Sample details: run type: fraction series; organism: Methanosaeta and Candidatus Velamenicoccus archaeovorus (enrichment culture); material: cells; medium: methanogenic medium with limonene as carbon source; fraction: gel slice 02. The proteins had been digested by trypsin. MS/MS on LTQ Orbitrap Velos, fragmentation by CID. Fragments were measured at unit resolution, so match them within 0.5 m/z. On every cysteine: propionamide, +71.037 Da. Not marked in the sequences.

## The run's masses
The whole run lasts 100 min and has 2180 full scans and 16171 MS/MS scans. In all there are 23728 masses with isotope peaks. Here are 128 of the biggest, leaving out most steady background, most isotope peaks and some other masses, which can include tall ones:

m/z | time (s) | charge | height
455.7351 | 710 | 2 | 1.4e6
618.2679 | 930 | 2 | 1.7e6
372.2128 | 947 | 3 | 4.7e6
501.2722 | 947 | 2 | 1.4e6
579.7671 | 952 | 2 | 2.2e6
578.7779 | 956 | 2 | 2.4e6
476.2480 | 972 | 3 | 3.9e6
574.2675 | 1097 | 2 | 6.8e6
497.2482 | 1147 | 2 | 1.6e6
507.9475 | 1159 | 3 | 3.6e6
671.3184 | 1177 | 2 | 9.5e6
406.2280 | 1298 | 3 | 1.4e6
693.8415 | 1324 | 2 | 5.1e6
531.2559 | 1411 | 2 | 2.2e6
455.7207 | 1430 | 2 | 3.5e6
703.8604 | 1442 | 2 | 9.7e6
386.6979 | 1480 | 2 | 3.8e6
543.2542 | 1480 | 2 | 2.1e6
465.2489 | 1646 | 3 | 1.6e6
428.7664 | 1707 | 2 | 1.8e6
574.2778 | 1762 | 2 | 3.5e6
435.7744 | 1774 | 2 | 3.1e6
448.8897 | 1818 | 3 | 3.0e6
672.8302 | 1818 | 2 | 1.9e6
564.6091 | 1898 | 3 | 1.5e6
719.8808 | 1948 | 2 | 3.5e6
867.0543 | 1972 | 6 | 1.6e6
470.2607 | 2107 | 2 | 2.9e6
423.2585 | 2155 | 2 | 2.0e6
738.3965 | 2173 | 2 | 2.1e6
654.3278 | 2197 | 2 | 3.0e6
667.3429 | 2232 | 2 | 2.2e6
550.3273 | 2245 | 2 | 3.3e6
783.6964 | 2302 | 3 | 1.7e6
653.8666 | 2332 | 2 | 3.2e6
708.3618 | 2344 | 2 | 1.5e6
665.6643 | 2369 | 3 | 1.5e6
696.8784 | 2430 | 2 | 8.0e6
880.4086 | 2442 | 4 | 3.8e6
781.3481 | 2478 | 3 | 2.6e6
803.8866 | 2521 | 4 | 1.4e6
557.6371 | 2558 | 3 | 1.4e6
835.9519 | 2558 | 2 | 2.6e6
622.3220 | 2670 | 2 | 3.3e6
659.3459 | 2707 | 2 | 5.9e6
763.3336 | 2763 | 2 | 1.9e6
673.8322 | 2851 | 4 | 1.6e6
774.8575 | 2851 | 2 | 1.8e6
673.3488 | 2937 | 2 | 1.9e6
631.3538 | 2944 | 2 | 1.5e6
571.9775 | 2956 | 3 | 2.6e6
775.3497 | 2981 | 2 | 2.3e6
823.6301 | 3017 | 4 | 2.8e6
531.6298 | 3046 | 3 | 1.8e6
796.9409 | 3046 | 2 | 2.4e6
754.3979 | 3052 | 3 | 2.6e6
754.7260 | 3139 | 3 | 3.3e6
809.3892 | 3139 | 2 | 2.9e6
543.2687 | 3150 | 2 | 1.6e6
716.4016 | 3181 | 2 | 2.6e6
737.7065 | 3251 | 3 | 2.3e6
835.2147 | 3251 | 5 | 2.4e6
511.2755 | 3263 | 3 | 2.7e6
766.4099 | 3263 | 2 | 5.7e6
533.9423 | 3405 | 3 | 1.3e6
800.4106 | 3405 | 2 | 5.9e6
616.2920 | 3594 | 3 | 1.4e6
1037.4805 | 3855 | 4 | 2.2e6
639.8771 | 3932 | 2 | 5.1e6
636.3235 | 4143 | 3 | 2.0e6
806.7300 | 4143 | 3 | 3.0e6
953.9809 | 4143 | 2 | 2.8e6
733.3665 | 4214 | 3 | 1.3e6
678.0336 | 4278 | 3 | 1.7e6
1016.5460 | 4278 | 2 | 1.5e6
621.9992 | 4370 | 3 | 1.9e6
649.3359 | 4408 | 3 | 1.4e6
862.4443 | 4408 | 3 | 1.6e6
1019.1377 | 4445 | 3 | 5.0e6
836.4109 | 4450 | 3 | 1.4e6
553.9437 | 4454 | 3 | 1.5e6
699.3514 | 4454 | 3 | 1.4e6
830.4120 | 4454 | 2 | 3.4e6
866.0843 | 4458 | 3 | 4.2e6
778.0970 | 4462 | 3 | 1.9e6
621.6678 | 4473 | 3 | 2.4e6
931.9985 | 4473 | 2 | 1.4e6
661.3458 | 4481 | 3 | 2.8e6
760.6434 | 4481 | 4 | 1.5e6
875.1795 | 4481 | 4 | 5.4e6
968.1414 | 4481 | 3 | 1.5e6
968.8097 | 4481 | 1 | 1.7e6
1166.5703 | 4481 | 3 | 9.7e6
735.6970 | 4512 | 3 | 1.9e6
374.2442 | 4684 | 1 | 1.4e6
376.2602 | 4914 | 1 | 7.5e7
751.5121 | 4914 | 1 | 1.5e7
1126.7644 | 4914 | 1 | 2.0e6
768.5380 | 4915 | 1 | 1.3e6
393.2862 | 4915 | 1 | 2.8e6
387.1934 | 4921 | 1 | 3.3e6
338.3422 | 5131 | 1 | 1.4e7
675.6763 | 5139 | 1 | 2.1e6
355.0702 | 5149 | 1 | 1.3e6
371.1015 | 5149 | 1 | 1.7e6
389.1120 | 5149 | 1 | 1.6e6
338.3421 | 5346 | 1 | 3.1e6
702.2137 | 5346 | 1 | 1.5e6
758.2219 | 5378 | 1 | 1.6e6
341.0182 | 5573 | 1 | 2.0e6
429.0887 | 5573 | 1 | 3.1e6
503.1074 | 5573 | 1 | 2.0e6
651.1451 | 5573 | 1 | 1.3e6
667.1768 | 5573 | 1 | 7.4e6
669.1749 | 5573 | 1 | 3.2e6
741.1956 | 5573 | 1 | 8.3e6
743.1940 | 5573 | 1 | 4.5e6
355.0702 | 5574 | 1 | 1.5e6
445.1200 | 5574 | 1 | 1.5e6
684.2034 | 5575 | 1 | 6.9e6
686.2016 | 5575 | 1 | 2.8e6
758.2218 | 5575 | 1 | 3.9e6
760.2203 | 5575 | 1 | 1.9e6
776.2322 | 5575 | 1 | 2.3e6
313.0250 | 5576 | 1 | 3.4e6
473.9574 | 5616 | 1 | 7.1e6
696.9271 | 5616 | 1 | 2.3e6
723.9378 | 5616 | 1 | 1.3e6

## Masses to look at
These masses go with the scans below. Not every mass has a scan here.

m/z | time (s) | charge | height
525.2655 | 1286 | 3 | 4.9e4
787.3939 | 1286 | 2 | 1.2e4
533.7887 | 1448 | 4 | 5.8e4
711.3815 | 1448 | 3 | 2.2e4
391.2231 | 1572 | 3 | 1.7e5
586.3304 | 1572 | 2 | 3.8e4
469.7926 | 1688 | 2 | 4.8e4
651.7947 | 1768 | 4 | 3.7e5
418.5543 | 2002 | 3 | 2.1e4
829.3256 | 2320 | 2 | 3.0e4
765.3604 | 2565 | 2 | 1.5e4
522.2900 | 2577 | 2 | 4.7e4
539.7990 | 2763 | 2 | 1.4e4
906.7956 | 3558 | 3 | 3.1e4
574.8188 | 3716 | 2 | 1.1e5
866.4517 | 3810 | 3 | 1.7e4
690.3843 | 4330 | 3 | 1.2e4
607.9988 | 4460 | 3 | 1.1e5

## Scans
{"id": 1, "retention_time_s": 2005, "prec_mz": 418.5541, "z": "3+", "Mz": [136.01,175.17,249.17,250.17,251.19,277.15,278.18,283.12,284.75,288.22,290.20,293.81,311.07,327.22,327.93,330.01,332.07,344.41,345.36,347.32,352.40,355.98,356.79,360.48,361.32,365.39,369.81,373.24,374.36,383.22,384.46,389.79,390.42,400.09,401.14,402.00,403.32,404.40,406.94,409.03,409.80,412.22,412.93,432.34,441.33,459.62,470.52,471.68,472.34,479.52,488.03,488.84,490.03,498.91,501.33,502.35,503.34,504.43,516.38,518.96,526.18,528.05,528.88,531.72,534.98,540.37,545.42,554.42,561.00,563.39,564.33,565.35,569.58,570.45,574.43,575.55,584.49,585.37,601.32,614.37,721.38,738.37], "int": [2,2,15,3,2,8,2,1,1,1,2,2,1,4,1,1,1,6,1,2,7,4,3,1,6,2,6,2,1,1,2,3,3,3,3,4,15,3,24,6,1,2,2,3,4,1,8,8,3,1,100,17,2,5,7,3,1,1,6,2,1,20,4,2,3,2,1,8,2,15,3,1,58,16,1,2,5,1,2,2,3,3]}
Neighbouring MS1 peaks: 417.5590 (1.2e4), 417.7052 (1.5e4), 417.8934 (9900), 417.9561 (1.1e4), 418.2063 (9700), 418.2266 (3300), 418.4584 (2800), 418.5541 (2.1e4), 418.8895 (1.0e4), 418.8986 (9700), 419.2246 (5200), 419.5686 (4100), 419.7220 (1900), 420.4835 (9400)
Sequences that fit:
* KEDIDHILDR (almost certain)
Marked peaks: 403.32 -> y3, 404.40 -> y3 iso1, 441.33 -> y7++, 498.91 -> y8++, 516.38 -> y4, 540.37 -> b9++, 554.42 -> y9-H2O++, 563.39 -> y9++, 601.32 -> b5, 738.37 -> b6

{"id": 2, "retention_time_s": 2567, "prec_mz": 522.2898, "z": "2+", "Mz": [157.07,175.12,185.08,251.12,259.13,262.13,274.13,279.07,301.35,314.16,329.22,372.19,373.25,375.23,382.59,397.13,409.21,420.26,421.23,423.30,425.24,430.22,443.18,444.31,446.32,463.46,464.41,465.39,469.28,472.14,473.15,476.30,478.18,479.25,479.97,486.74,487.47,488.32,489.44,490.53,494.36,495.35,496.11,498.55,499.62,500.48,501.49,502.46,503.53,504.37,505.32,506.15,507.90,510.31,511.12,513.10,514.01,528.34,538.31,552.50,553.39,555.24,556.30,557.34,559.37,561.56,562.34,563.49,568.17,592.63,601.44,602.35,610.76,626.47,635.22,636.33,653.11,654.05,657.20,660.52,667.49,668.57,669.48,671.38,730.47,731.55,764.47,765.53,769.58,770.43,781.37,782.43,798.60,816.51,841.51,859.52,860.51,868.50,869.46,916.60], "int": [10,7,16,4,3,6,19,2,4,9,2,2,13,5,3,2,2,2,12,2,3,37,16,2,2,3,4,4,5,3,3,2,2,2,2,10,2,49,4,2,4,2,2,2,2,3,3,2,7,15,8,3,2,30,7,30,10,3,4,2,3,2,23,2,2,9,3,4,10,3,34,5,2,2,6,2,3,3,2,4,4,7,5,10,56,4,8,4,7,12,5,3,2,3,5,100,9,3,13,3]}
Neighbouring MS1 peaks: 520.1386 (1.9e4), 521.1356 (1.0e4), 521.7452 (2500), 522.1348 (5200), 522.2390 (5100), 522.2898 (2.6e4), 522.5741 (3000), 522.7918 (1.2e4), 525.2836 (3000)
Sequences that fit:
* ALEELDVVR (almost certain)
Marked peaks: 157.07 -> y1-H2O or a2, 175.12 -> y1, 185.08 -> b2, 274.13 -> y2, 314.16 -> b3, 373.25 -> y3, 421.23 -> y7-H2O++, 425.24 -> b4-H2O, 430.22 -> y7++, 443.18 -> b4, 444.31 -> b4 iso1, 486.74 -> y8++, 488.32 -> y4, 489.44 -> y4 iso1, 513.10 -> p-H2O++, 538.31 -> b5-H2O, 556.30 -> b5, 557.34 -> b5 iso1, 601.44 -> y5, 602.35 -> y5 iso1, 671.38 -> b6, 730.47 -> y6, 731.55 -> y6 iso1, 770.43 -> b7, 859.52 -> y7, 860.51 -> y7 iso1, 869.46 -> b8

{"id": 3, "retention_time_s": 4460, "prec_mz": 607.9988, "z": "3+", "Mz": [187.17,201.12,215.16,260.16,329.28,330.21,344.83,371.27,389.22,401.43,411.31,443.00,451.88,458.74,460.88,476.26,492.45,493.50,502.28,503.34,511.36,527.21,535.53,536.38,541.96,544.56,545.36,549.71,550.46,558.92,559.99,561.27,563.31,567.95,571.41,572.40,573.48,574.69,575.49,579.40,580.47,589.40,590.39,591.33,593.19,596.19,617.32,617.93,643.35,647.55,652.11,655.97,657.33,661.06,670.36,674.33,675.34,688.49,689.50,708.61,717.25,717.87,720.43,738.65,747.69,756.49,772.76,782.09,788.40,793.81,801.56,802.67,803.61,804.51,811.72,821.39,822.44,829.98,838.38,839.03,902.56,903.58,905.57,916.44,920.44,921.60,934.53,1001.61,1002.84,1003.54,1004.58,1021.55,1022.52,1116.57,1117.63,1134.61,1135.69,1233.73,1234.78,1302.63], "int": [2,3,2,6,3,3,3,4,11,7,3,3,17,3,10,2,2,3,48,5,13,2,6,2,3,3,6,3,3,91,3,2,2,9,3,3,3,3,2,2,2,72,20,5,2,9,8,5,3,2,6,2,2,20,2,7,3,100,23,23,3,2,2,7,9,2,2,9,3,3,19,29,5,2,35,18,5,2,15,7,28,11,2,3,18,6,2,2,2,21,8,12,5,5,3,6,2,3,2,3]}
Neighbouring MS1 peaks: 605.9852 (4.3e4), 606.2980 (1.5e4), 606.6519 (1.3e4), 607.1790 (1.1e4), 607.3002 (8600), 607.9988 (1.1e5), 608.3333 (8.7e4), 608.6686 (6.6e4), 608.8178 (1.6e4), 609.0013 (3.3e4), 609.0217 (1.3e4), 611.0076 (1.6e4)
Sequences that fit:
* SLQSEEFVTLVSLEIK (almost certain)
Marked peaks: 201.12 -> b2, 260.16 -> y2, 329.28 -> b3, 371.27 -> y3-H2O, 389.22 -> y3, 451.88 -> y8++ or b8-H2O++, 460.88 -> b8++, 502.28 -> y4, 503.34 -> y4 iso1, 511.36 -> b9++, 545.36 -> b5, 558.92 -> b10-H2O++, 567.95 -> b10++, 571.41 -> y5-H2O, 589.40 -> y5, 590.39 -> y5 iso1, 617.32 -> b11++, 661.06 -> b12++, 674.33 -> b6, 675.34 -> b6 iso1, 688.49 -> y6, 689.50 -> y6 iso1, 708.61 -> b13-H2O++, 747.69 -> y13++, 782.09 -> b14++, 801.56 -> y7, 802.67 -> y14-H2O++, 811.72 -> y14++, 821.39 -> b7, 822.44 -> b7 iso1, 838.38 -> b15++, 902.56 -> y8, 903.58 -> y8 iso1, 920.44 -> b8, 921.60 -> b8 iso1, 1001.61 -> y9, 1003.54 -> b9-H2O, 1004.58 -> b9-H2O iso1, 1021.55 -> b9, 1022.52 -> b9 iso1, 1116.57 -> b10-H2O, 1117.63 -> b10-H2O iso1, 1134.61 -> b10, 1135.69 -> b10 iso1, 1233.73 -> b11, 1234.78 -> b11 iso1, 1302.63 -> b12-H2O

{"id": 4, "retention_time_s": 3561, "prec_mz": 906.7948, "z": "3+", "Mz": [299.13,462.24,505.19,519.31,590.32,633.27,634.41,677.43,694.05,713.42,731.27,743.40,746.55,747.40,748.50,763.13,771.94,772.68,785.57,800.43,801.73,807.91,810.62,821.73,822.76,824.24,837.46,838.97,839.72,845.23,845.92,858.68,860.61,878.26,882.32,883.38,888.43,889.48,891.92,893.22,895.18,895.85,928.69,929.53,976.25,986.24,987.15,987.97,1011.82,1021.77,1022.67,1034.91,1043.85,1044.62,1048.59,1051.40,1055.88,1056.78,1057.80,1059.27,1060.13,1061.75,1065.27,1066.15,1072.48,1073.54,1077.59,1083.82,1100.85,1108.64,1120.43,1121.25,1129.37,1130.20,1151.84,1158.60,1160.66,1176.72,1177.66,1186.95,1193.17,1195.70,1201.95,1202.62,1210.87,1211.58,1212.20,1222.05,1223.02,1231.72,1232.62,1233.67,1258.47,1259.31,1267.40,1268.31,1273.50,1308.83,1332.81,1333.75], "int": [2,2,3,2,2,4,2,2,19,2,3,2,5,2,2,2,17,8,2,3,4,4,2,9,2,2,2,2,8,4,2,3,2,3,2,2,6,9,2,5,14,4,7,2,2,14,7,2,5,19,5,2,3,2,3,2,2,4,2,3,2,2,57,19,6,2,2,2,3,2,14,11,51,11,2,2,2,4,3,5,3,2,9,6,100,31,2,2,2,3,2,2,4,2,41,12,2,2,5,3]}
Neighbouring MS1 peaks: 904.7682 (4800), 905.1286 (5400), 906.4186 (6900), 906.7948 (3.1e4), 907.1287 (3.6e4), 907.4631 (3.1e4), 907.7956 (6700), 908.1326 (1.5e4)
Sequences that fit:
* GQIYQSADTLVGVGKEYYINTAATR (almost certain)
Marked peaks: 299.13 -> b3, 462.24 -> b4, 590.32 -> b5, 633.27 -> y6, 634.41 -> y6 iso1, 694.05 -> y12++, 743.40 -> y13++, 746.55 -> y7, 747.40 -> y7 iso1, 771.94 -> y14++, 821.73 -> y15++, 928.69 -> y17++, 986.24 -> y18++, 1021.77 -> y19++, 1065.27 -> y20++, 1072.48 -> y9, 1073.54 -> y9 iso1, 1077.59 -> b10, 1120.43 -> y21-H2O++ or y21-NH3++, 1129.37 -> y21++, 1176.72 -> b11, 1177.66 -> b11 iso1, 1210.87 -> y22++, 1267.40 -> y23++, 1332.81 -> b13, 1333.75 -> b13 iso1

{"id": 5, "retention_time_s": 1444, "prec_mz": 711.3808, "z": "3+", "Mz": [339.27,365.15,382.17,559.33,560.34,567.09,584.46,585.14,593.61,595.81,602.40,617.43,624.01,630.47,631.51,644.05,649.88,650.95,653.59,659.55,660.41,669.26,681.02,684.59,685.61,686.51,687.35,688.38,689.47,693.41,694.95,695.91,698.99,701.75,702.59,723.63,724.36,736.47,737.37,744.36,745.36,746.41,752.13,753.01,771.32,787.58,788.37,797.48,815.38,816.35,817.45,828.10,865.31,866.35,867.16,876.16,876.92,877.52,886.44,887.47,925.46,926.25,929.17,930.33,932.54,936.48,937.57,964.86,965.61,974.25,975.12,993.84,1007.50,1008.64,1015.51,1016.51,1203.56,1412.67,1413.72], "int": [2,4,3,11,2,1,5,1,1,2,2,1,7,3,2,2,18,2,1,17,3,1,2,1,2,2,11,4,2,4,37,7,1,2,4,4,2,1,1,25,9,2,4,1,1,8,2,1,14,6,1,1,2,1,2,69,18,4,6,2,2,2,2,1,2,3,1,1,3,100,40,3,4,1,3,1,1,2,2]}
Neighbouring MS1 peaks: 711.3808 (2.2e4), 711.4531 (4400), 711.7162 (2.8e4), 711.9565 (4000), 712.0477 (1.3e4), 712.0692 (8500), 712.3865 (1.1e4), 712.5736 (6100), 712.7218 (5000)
Sequences that fit:
* GKPVPLKPNADEAAGGAPSVEK (almost certain)
Marked peaks: 365.15 -> b4-NH3, 382.17 -> b4, 559.33 -> y5, 560.34 -> y5 iso1, 624.01 -> b12++, 630.47 -> y6, 659.55 -> b13++, 687.35 -> y7, 688.38 -> y7 iso1, 694.95 -> b14++, 744.36 -> y8, 745.36 -> y8 iso1, 752.13 -> b16++, 787.58 -> b17++, 815.38 -> y9, 816.35 -> y9 iso1, 876.16 -> y18++, 886.44 -> y10, 887.47 -> y10 iso1, 925.46 -> y19++, 929.17 -> b20++, 974.25 -> y20++, 1015.51 -> y11, 1016.51 -> y11 iso1, 1412.67 -> y15, 1413.72 -> y15 iso1

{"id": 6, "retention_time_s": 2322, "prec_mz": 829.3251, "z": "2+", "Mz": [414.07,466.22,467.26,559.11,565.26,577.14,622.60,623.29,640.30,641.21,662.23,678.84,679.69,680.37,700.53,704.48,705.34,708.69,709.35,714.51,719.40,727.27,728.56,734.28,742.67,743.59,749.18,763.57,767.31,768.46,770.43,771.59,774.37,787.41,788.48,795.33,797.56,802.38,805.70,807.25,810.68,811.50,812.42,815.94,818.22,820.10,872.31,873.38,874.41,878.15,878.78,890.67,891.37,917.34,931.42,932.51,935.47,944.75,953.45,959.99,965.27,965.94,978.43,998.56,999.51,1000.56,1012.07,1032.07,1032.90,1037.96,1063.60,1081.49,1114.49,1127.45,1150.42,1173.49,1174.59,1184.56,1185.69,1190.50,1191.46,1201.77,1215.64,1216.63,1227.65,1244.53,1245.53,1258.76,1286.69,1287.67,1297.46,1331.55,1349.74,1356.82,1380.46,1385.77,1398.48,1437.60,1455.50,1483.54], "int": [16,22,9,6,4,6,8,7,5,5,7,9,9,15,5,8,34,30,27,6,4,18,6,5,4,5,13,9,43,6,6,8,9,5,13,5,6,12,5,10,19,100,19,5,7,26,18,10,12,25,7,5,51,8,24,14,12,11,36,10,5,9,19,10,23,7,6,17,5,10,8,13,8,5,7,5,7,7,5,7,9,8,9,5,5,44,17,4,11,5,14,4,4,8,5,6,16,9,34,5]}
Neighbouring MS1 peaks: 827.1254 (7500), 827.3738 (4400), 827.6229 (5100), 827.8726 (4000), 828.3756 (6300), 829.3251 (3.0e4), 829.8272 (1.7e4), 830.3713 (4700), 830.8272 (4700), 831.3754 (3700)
Sequences that fit: none found

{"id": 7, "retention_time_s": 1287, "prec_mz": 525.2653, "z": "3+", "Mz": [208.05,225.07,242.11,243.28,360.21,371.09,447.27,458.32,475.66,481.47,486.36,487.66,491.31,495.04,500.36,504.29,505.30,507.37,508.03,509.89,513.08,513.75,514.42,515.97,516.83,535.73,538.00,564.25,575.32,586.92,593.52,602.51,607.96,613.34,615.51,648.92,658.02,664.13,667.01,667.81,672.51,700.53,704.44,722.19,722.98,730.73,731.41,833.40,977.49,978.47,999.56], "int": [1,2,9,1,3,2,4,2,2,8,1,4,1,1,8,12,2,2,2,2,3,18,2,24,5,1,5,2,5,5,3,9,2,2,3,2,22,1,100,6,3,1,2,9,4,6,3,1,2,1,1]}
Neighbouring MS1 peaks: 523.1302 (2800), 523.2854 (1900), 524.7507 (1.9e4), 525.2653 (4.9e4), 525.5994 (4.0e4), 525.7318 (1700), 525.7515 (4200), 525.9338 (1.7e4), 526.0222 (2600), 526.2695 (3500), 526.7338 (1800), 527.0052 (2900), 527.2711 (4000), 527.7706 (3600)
Sequences that fit:
* LQEELKEEAGSGQR (almost certain)
Marked peaks: 225.07 -> b2-NH3, 242.11 -> b2, 360.21 -> y3, 447.27 -> y4, 481.47 -> y9++, 504.29 -> y5, 505.30 -> y5 iso1, 538.00 -> y10++, 575.32 -> y6, 602.51 -> y11++, 613.34 -> b5, 658.02 -> y12-H2O++, 667.01 -> y12++, 722.19 -> y13-H2O++ or y13-NH3++, 833.40 -> y8, 999.56 -> b8

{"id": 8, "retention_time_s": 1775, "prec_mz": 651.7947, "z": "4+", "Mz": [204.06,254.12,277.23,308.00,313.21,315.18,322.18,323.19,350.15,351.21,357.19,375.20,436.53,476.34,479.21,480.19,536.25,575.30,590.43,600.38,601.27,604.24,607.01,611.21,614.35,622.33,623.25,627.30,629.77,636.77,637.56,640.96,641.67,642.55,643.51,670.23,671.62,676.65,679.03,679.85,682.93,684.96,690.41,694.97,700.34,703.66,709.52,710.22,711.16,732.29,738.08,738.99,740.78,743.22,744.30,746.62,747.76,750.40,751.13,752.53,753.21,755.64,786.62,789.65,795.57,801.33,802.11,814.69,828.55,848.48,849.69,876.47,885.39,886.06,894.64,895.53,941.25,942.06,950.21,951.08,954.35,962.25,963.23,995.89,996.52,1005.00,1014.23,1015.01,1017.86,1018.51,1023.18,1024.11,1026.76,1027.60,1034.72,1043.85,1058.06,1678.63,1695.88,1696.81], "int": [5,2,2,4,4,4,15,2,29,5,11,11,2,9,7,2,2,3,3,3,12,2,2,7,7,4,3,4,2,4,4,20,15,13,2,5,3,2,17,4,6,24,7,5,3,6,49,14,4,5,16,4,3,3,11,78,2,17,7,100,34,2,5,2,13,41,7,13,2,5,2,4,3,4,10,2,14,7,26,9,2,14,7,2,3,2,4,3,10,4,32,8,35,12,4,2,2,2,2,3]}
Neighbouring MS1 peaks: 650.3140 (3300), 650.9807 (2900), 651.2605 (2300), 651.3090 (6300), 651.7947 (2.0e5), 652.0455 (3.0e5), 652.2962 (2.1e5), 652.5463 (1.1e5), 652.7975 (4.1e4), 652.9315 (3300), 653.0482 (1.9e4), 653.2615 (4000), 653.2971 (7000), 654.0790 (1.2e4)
Sequences that fit: unassigned

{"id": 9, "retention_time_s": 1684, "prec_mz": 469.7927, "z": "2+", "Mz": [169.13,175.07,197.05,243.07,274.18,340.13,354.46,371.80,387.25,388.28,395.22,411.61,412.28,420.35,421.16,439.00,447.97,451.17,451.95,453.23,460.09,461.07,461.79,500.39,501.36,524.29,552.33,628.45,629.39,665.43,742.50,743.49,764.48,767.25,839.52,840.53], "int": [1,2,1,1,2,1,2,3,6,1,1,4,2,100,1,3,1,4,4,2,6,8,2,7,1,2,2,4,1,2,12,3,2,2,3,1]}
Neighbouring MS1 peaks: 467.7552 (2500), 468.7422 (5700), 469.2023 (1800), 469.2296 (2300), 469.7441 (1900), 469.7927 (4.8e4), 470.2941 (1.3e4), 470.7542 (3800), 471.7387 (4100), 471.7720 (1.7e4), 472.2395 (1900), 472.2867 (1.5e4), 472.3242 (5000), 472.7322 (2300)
Sequences that fit:
* VPNQILVR (almost certain)
Marked peaks: 274.18 -> y2, 371.80 -> y6++, 387.25 -> y3, 388.28 -> y3 iso1, 420.35 -> y7++, 461.07 -> p-H2O++, 500.39 -> y4, 501.36 -> y4 iso1, 552.33 -> b5, 628.45 -> y5, 629.39 -> y5 iso1, 665.43 -> b6, 742.50 -> y6, 743.49 -> y6 iso1, 764.48 -> b7, 839.52 -> y7, 840.53 -> y7 iso1

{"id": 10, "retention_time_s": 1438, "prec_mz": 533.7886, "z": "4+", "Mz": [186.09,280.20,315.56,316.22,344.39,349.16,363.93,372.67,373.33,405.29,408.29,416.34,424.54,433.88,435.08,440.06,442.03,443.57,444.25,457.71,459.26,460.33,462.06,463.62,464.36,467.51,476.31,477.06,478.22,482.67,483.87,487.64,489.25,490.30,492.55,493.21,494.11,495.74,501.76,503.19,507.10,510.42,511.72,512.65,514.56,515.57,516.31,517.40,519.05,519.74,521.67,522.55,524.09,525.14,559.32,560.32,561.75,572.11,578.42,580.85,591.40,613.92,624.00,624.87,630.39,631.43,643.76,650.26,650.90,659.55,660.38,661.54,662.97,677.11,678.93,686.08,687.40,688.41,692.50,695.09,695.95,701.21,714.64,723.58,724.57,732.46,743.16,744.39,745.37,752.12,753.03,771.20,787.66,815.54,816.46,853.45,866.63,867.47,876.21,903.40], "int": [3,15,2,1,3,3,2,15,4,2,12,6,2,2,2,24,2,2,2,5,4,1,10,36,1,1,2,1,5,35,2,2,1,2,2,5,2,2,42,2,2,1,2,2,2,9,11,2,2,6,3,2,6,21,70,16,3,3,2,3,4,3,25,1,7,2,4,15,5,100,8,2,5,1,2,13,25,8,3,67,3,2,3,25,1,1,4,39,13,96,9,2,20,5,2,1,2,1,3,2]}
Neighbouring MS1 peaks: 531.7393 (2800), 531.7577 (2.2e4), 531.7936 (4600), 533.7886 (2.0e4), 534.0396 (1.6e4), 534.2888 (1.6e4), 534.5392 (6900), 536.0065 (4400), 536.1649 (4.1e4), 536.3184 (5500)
Same neutral mass as scan 5, in a different charge state and at about the same time. The peaks in common include scan 5's b14++, b16++, b17++, y5, y6, y7, y8 and y9.
Sequences that fit:
* GKPVPLKPNADEAAGGAPSVEK (almost certain)
Marked peaks: 186.09 -> b2, 280.20 -> y5++, 372.67 -> y8++, 408.29 -> y9++, 440.06 -> b13+++, 463.62 -> b14+++, 482.67 -> b15+++, 501.76 -> b16+++ or b10++, 559.32 -> y5, 560.32 -> y5 iso1, 624.00 -> b12++, 630.39 -> y6, 631.43 -> y6 iso1, 659.55 -> b13++, 686.08 -> b14-H2O++, 687.40 -> y7, 688.41 -> y7 iso1, 695.09 -> b14++, 723.58 -> b15++, 744.39 -> y8, 745.37 -> y8 iso1, 752.12 -> b16++, 787.66 -> b17++, 815.54 -> y9, 816.46 -> y9 iso1

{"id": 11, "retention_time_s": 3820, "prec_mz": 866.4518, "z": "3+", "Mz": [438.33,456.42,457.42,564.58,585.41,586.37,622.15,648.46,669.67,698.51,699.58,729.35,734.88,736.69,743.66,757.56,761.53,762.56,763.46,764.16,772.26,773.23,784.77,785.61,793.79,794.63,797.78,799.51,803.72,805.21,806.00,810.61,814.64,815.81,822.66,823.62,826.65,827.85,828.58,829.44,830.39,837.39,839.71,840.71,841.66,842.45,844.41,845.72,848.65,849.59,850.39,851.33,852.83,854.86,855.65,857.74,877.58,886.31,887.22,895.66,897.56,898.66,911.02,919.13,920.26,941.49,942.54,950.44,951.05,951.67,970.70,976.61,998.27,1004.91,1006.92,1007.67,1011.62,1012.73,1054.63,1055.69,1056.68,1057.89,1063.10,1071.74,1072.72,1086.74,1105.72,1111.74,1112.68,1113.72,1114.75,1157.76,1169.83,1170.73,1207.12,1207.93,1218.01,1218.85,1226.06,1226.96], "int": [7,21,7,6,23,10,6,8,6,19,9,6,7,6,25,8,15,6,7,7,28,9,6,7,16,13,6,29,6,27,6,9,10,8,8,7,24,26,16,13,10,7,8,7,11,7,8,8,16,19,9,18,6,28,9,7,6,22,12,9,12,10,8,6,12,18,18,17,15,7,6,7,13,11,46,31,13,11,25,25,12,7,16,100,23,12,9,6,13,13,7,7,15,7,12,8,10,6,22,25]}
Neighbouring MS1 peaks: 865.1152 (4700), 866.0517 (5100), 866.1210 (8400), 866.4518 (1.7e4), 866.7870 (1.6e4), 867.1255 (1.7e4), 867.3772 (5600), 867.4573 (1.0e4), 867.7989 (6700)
Sequences that fit:
* IAPMEHVYLGPEFTN[Deamidated]AQIEPVLK (about even)
Marked peaks: 438.33 -> y4-H2O, 456.42 -> y4, 457.42 -> y4 iso1, 585.41 -> y5, 586.37 -> y5 iso1, 698.51 -> y6, 699.58 -> y6 iso1, 826.65 -> y7, 897.56 -> y8, 941.49 -> b8, 950.44 -> b17++, 1006.92 -> b18++, 1054.63 -> b9, 1071.74 -> b19++, 1113.72 -> y10, 1114.75 -> y10 iso1, 1169.83 -> b21++, 1207.12 -> y21++

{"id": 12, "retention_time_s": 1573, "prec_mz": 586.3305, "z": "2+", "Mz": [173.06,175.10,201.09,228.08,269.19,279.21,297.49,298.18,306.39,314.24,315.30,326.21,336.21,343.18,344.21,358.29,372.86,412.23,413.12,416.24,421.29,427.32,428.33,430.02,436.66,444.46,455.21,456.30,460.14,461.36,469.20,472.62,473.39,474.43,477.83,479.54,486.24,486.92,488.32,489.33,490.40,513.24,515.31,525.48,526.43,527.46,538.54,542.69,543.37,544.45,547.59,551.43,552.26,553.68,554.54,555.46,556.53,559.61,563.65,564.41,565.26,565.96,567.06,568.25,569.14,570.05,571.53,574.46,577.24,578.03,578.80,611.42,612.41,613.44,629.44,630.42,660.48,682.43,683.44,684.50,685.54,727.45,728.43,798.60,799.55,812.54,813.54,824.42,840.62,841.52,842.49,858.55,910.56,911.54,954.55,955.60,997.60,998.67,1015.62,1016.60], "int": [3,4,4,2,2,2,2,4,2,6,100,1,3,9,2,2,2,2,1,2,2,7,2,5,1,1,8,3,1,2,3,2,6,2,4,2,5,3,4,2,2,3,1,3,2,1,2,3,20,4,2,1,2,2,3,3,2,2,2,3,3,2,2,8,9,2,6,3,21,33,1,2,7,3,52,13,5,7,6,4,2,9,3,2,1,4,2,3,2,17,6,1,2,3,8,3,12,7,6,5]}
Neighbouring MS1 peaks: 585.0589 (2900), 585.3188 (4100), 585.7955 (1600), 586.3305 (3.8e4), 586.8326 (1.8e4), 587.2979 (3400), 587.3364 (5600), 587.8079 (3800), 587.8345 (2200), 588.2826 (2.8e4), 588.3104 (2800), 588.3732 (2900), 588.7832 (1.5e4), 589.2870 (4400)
Sequences that fit:
* SLINDGQLRR (highly likely)
Marked peaks: 175.10 -> y1, 201.09 -> b2, 315.30 -> y5++, 427.32 -> y3-NH3, 428.33 -> b4, 543.37 -> b5, 544.45 -> b5 iso1, 577.24 -> p-H2O++, 612.41 -> y5-NH3, 613.44 -> y5-NH3 iso1, 629.44 -> y5, 630.42 -> y5 iso1, 727.45 -> y6-NH3, 728.43 -> b7, 824.42 -> b8-NH3, 841.52 -> b8, 842.49 -> b8 iso1, 954.55 -> y8-NH3, 955.60 -> y8-NH3 iso1, 997.60 -> b9, 998.67 -> b9 iso1

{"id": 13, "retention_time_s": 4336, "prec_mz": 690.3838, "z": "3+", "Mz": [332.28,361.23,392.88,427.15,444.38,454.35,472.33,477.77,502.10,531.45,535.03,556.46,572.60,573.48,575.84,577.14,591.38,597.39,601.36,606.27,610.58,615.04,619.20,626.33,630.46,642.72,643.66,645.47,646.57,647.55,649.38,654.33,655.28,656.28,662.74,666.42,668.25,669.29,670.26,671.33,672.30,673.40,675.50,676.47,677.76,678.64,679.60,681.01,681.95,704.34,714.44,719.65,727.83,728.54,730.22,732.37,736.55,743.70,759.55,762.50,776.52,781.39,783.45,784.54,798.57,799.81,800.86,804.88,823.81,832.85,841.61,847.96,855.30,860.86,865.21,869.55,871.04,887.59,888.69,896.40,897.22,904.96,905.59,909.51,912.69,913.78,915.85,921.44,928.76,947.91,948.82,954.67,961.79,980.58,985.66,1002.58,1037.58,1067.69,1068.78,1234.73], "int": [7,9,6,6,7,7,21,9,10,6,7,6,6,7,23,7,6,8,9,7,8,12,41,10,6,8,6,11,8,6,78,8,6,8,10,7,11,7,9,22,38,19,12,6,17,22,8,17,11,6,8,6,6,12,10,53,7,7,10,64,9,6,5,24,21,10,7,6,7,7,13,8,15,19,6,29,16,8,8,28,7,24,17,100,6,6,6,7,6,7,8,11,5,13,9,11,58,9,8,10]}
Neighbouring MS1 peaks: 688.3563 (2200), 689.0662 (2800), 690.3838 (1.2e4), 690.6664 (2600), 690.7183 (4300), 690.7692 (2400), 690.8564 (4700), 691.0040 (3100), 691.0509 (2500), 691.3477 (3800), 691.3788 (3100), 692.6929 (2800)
Sequences that fit:
* FLAPGEIILLNENNGLVSR (almost certain)
Marked peaks: 332.28 -> b3, 361.23 -> y3, 477.77 -> b9++, 502.10 -> y9++, 531.45 -> y5, 591.38 -> b11++, 597.39 -> b6-H2O, 615.04 -> y11++, 645.47 -> y6, 671.33 -> y12++, 759.55 -> y7, 798.57 -> b15++, 841.61 -> b8, 855.30 -> b16++, 869.55 -> y16++, 888.69 -> y8, 904.96 -> y17++ or b17++, 954.67 -> b9, 961.79 -> y18++, 1002.58 -> y9, 1067.69 -> b10

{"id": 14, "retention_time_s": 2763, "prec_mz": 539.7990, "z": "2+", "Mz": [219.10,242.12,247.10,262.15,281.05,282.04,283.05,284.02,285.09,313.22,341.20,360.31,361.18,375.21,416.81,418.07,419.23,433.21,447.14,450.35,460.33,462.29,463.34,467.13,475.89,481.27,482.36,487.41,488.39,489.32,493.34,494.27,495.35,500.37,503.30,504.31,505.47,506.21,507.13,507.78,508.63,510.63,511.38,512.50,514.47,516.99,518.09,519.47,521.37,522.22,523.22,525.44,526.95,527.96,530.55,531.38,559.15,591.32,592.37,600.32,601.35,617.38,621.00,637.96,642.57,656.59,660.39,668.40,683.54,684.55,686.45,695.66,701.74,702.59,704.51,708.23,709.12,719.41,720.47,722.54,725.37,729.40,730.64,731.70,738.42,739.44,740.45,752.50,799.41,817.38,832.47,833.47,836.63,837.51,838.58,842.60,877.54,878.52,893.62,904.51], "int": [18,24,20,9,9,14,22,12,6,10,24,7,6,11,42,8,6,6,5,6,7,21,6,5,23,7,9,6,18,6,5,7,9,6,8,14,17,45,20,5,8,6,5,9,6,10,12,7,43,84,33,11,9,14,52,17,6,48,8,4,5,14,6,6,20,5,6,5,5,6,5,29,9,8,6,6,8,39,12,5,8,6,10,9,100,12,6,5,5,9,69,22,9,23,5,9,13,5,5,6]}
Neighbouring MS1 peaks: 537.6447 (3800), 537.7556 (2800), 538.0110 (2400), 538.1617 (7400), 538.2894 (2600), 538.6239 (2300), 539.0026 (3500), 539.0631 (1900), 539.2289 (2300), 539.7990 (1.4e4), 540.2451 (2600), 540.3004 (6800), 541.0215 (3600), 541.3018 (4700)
Sequences that fit:
* GALVFESISR (almost certain)
Marked peaks: 242.12 -> b3, 262.15 -> y2, 313.22 -> a4, 341.20 -> b4, 375.21 -> y3, 460.33 -> a5, 462.29 -> y4, 463.34 -> y4 iso1, 475.89 -> y8++, 488.39 -> b5, 489.32 -> b5 iso1, 530.55 -> p-H2O++, 591.32 -> y5, 592.37 -> y5 iso1, 617.38 -> b6, 686.45 -> b7-H2O, 704.51 -> b7, 738.42 -> y6, 739.44 -> y6 iso1, 799.41 -> b8-H2O, 817.38 -> b8, 837.51 -> y7, 838.58 -> y7 iso1, 904.51 -> b9

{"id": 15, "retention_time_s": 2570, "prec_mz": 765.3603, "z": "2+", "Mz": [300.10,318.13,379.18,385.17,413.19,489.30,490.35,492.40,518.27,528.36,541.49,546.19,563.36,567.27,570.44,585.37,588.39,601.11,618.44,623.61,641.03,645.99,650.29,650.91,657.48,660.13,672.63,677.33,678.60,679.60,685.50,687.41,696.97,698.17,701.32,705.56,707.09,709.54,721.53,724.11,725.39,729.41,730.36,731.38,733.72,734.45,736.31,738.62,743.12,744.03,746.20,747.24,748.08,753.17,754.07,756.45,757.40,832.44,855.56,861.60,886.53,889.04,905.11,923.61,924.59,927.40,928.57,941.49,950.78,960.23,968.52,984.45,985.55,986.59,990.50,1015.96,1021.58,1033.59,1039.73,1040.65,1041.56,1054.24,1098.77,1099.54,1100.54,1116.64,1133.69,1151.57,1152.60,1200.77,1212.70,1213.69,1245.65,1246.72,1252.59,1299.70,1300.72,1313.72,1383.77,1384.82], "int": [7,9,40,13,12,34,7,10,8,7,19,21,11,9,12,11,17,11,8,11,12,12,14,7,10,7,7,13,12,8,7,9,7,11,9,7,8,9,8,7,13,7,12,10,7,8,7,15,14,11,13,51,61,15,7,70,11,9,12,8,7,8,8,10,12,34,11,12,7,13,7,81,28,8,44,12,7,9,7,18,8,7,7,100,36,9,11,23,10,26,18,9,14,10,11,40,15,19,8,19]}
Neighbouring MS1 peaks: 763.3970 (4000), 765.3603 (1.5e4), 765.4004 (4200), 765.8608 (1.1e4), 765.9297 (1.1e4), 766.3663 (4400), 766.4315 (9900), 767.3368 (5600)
Sequences that fit:
* TESIN[Deamidated]GYSNAITMK (almost certain)
Marked peaks: 300.10 -> b3-H2O, 318.13 -> b3, 379.18 -> y3, 413.19 -> b4-H2O, 492.40 -> y4, 518.27 -> a5, 528.36 -> b5-H2O, 546.19 -> b5, 563.36 -> y5, 650.29 -> y12++, 677.33 -> y6, 756.45 -> p-H2O++, 927.40 -> y8, 928.57 -> y8 iso1, 984.45 -> y9, 985.55 -> y9 iso1, 1099.54 -> y10, 1100.54 -> y10 iso1, 1151.57 -> b11, 1152.60 -> b11 iso1, 1212.70 -> y11, 1213.69 -> y11 iso1, 1252.59 -> b12, 1299.70 -> y12, 1300.72 -> y12 iso1, 1383.77 -> b13

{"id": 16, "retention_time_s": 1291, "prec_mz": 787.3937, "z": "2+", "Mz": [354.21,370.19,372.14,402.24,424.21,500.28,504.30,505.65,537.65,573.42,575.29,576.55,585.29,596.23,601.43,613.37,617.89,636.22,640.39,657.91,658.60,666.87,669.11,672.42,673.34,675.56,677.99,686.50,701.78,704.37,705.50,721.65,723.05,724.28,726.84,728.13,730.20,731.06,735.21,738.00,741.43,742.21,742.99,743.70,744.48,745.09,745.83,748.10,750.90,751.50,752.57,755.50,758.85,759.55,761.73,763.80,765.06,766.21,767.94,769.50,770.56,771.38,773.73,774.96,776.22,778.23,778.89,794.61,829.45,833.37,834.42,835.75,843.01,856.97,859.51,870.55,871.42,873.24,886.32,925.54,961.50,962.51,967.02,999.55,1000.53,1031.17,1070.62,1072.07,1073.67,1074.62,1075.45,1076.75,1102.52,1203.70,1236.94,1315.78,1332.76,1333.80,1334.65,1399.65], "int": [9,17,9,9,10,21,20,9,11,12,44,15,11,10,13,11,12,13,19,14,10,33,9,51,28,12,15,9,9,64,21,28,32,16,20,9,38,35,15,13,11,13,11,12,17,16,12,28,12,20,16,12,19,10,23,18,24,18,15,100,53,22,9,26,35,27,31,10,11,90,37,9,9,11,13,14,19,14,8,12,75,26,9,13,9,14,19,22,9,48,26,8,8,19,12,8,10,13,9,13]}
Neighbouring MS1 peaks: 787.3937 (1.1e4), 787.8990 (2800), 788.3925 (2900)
The same neutral mass as scan 7, in a different charge state and at about the same time. Shared peaks include scan 7's b5, b8, y5, y6, y8 and y12++.
Sequences that fit:
* LQEELKEEAGSGQR (almost certain)
Marked peaks: 354.21 -> b3-NH3, 500.28 -> b4, 504.30 -> y5, 575.29 -> y6, 596.23 -> b5-NH3, 613.37 -> b5, 666.87 -> y12++, 704.37 -> y7, 705.50 -> y7 iso1, 741.43 -> b6, 833.37 -> y8, 834.42 -> y8 iso1, 870.55 -> b7, 961.50 -> y9, 962.51 -> y9 iso1, 999.55 -> b8, 1000.53 -> b8 iso1, 1070.62 -> b9, 1074.62 -> y10, 1075.45 -> y10 iso1, 1203.70 -> y11, 1332.76 -> y12, 1399.65 -> b13

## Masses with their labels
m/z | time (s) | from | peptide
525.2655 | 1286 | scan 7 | LQEELKEEAGSGQR
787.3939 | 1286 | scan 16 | LQEELKEEAGSGQR
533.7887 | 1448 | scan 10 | GKPVPLKPNADEAAGGAPSVEK
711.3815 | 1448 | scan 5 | GKPVPLKPNADEAAGGAPSVEK
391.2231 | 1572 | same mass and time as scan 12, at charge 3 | SLINDGQLRR
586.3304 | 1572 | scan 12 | SLINDGQLRR
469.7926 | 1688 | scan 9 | VPNQILVR
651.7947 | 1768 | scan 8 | no label
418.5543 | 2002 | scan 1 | KEDIDHILDR
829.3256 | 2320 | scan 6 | no label
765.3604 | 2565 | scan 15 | TESIN[Deamidated]GYSNAITMK
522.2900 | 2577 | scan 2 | ALEELDVVR
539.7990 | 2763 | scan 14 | GALVFESISR
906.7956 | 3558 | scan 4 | GQIYQSADTLVGVGKEYYINTAATR
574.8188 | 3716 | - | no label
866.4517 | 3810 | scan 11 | IAPMEHVYLGPEFTN[Deamidated]AQIEPVLK (only a guess)
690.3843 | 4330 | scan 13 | FLAPGEIILLNENNGLVSR
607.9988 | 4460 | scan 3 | SLQSEEFVTLVSLEIK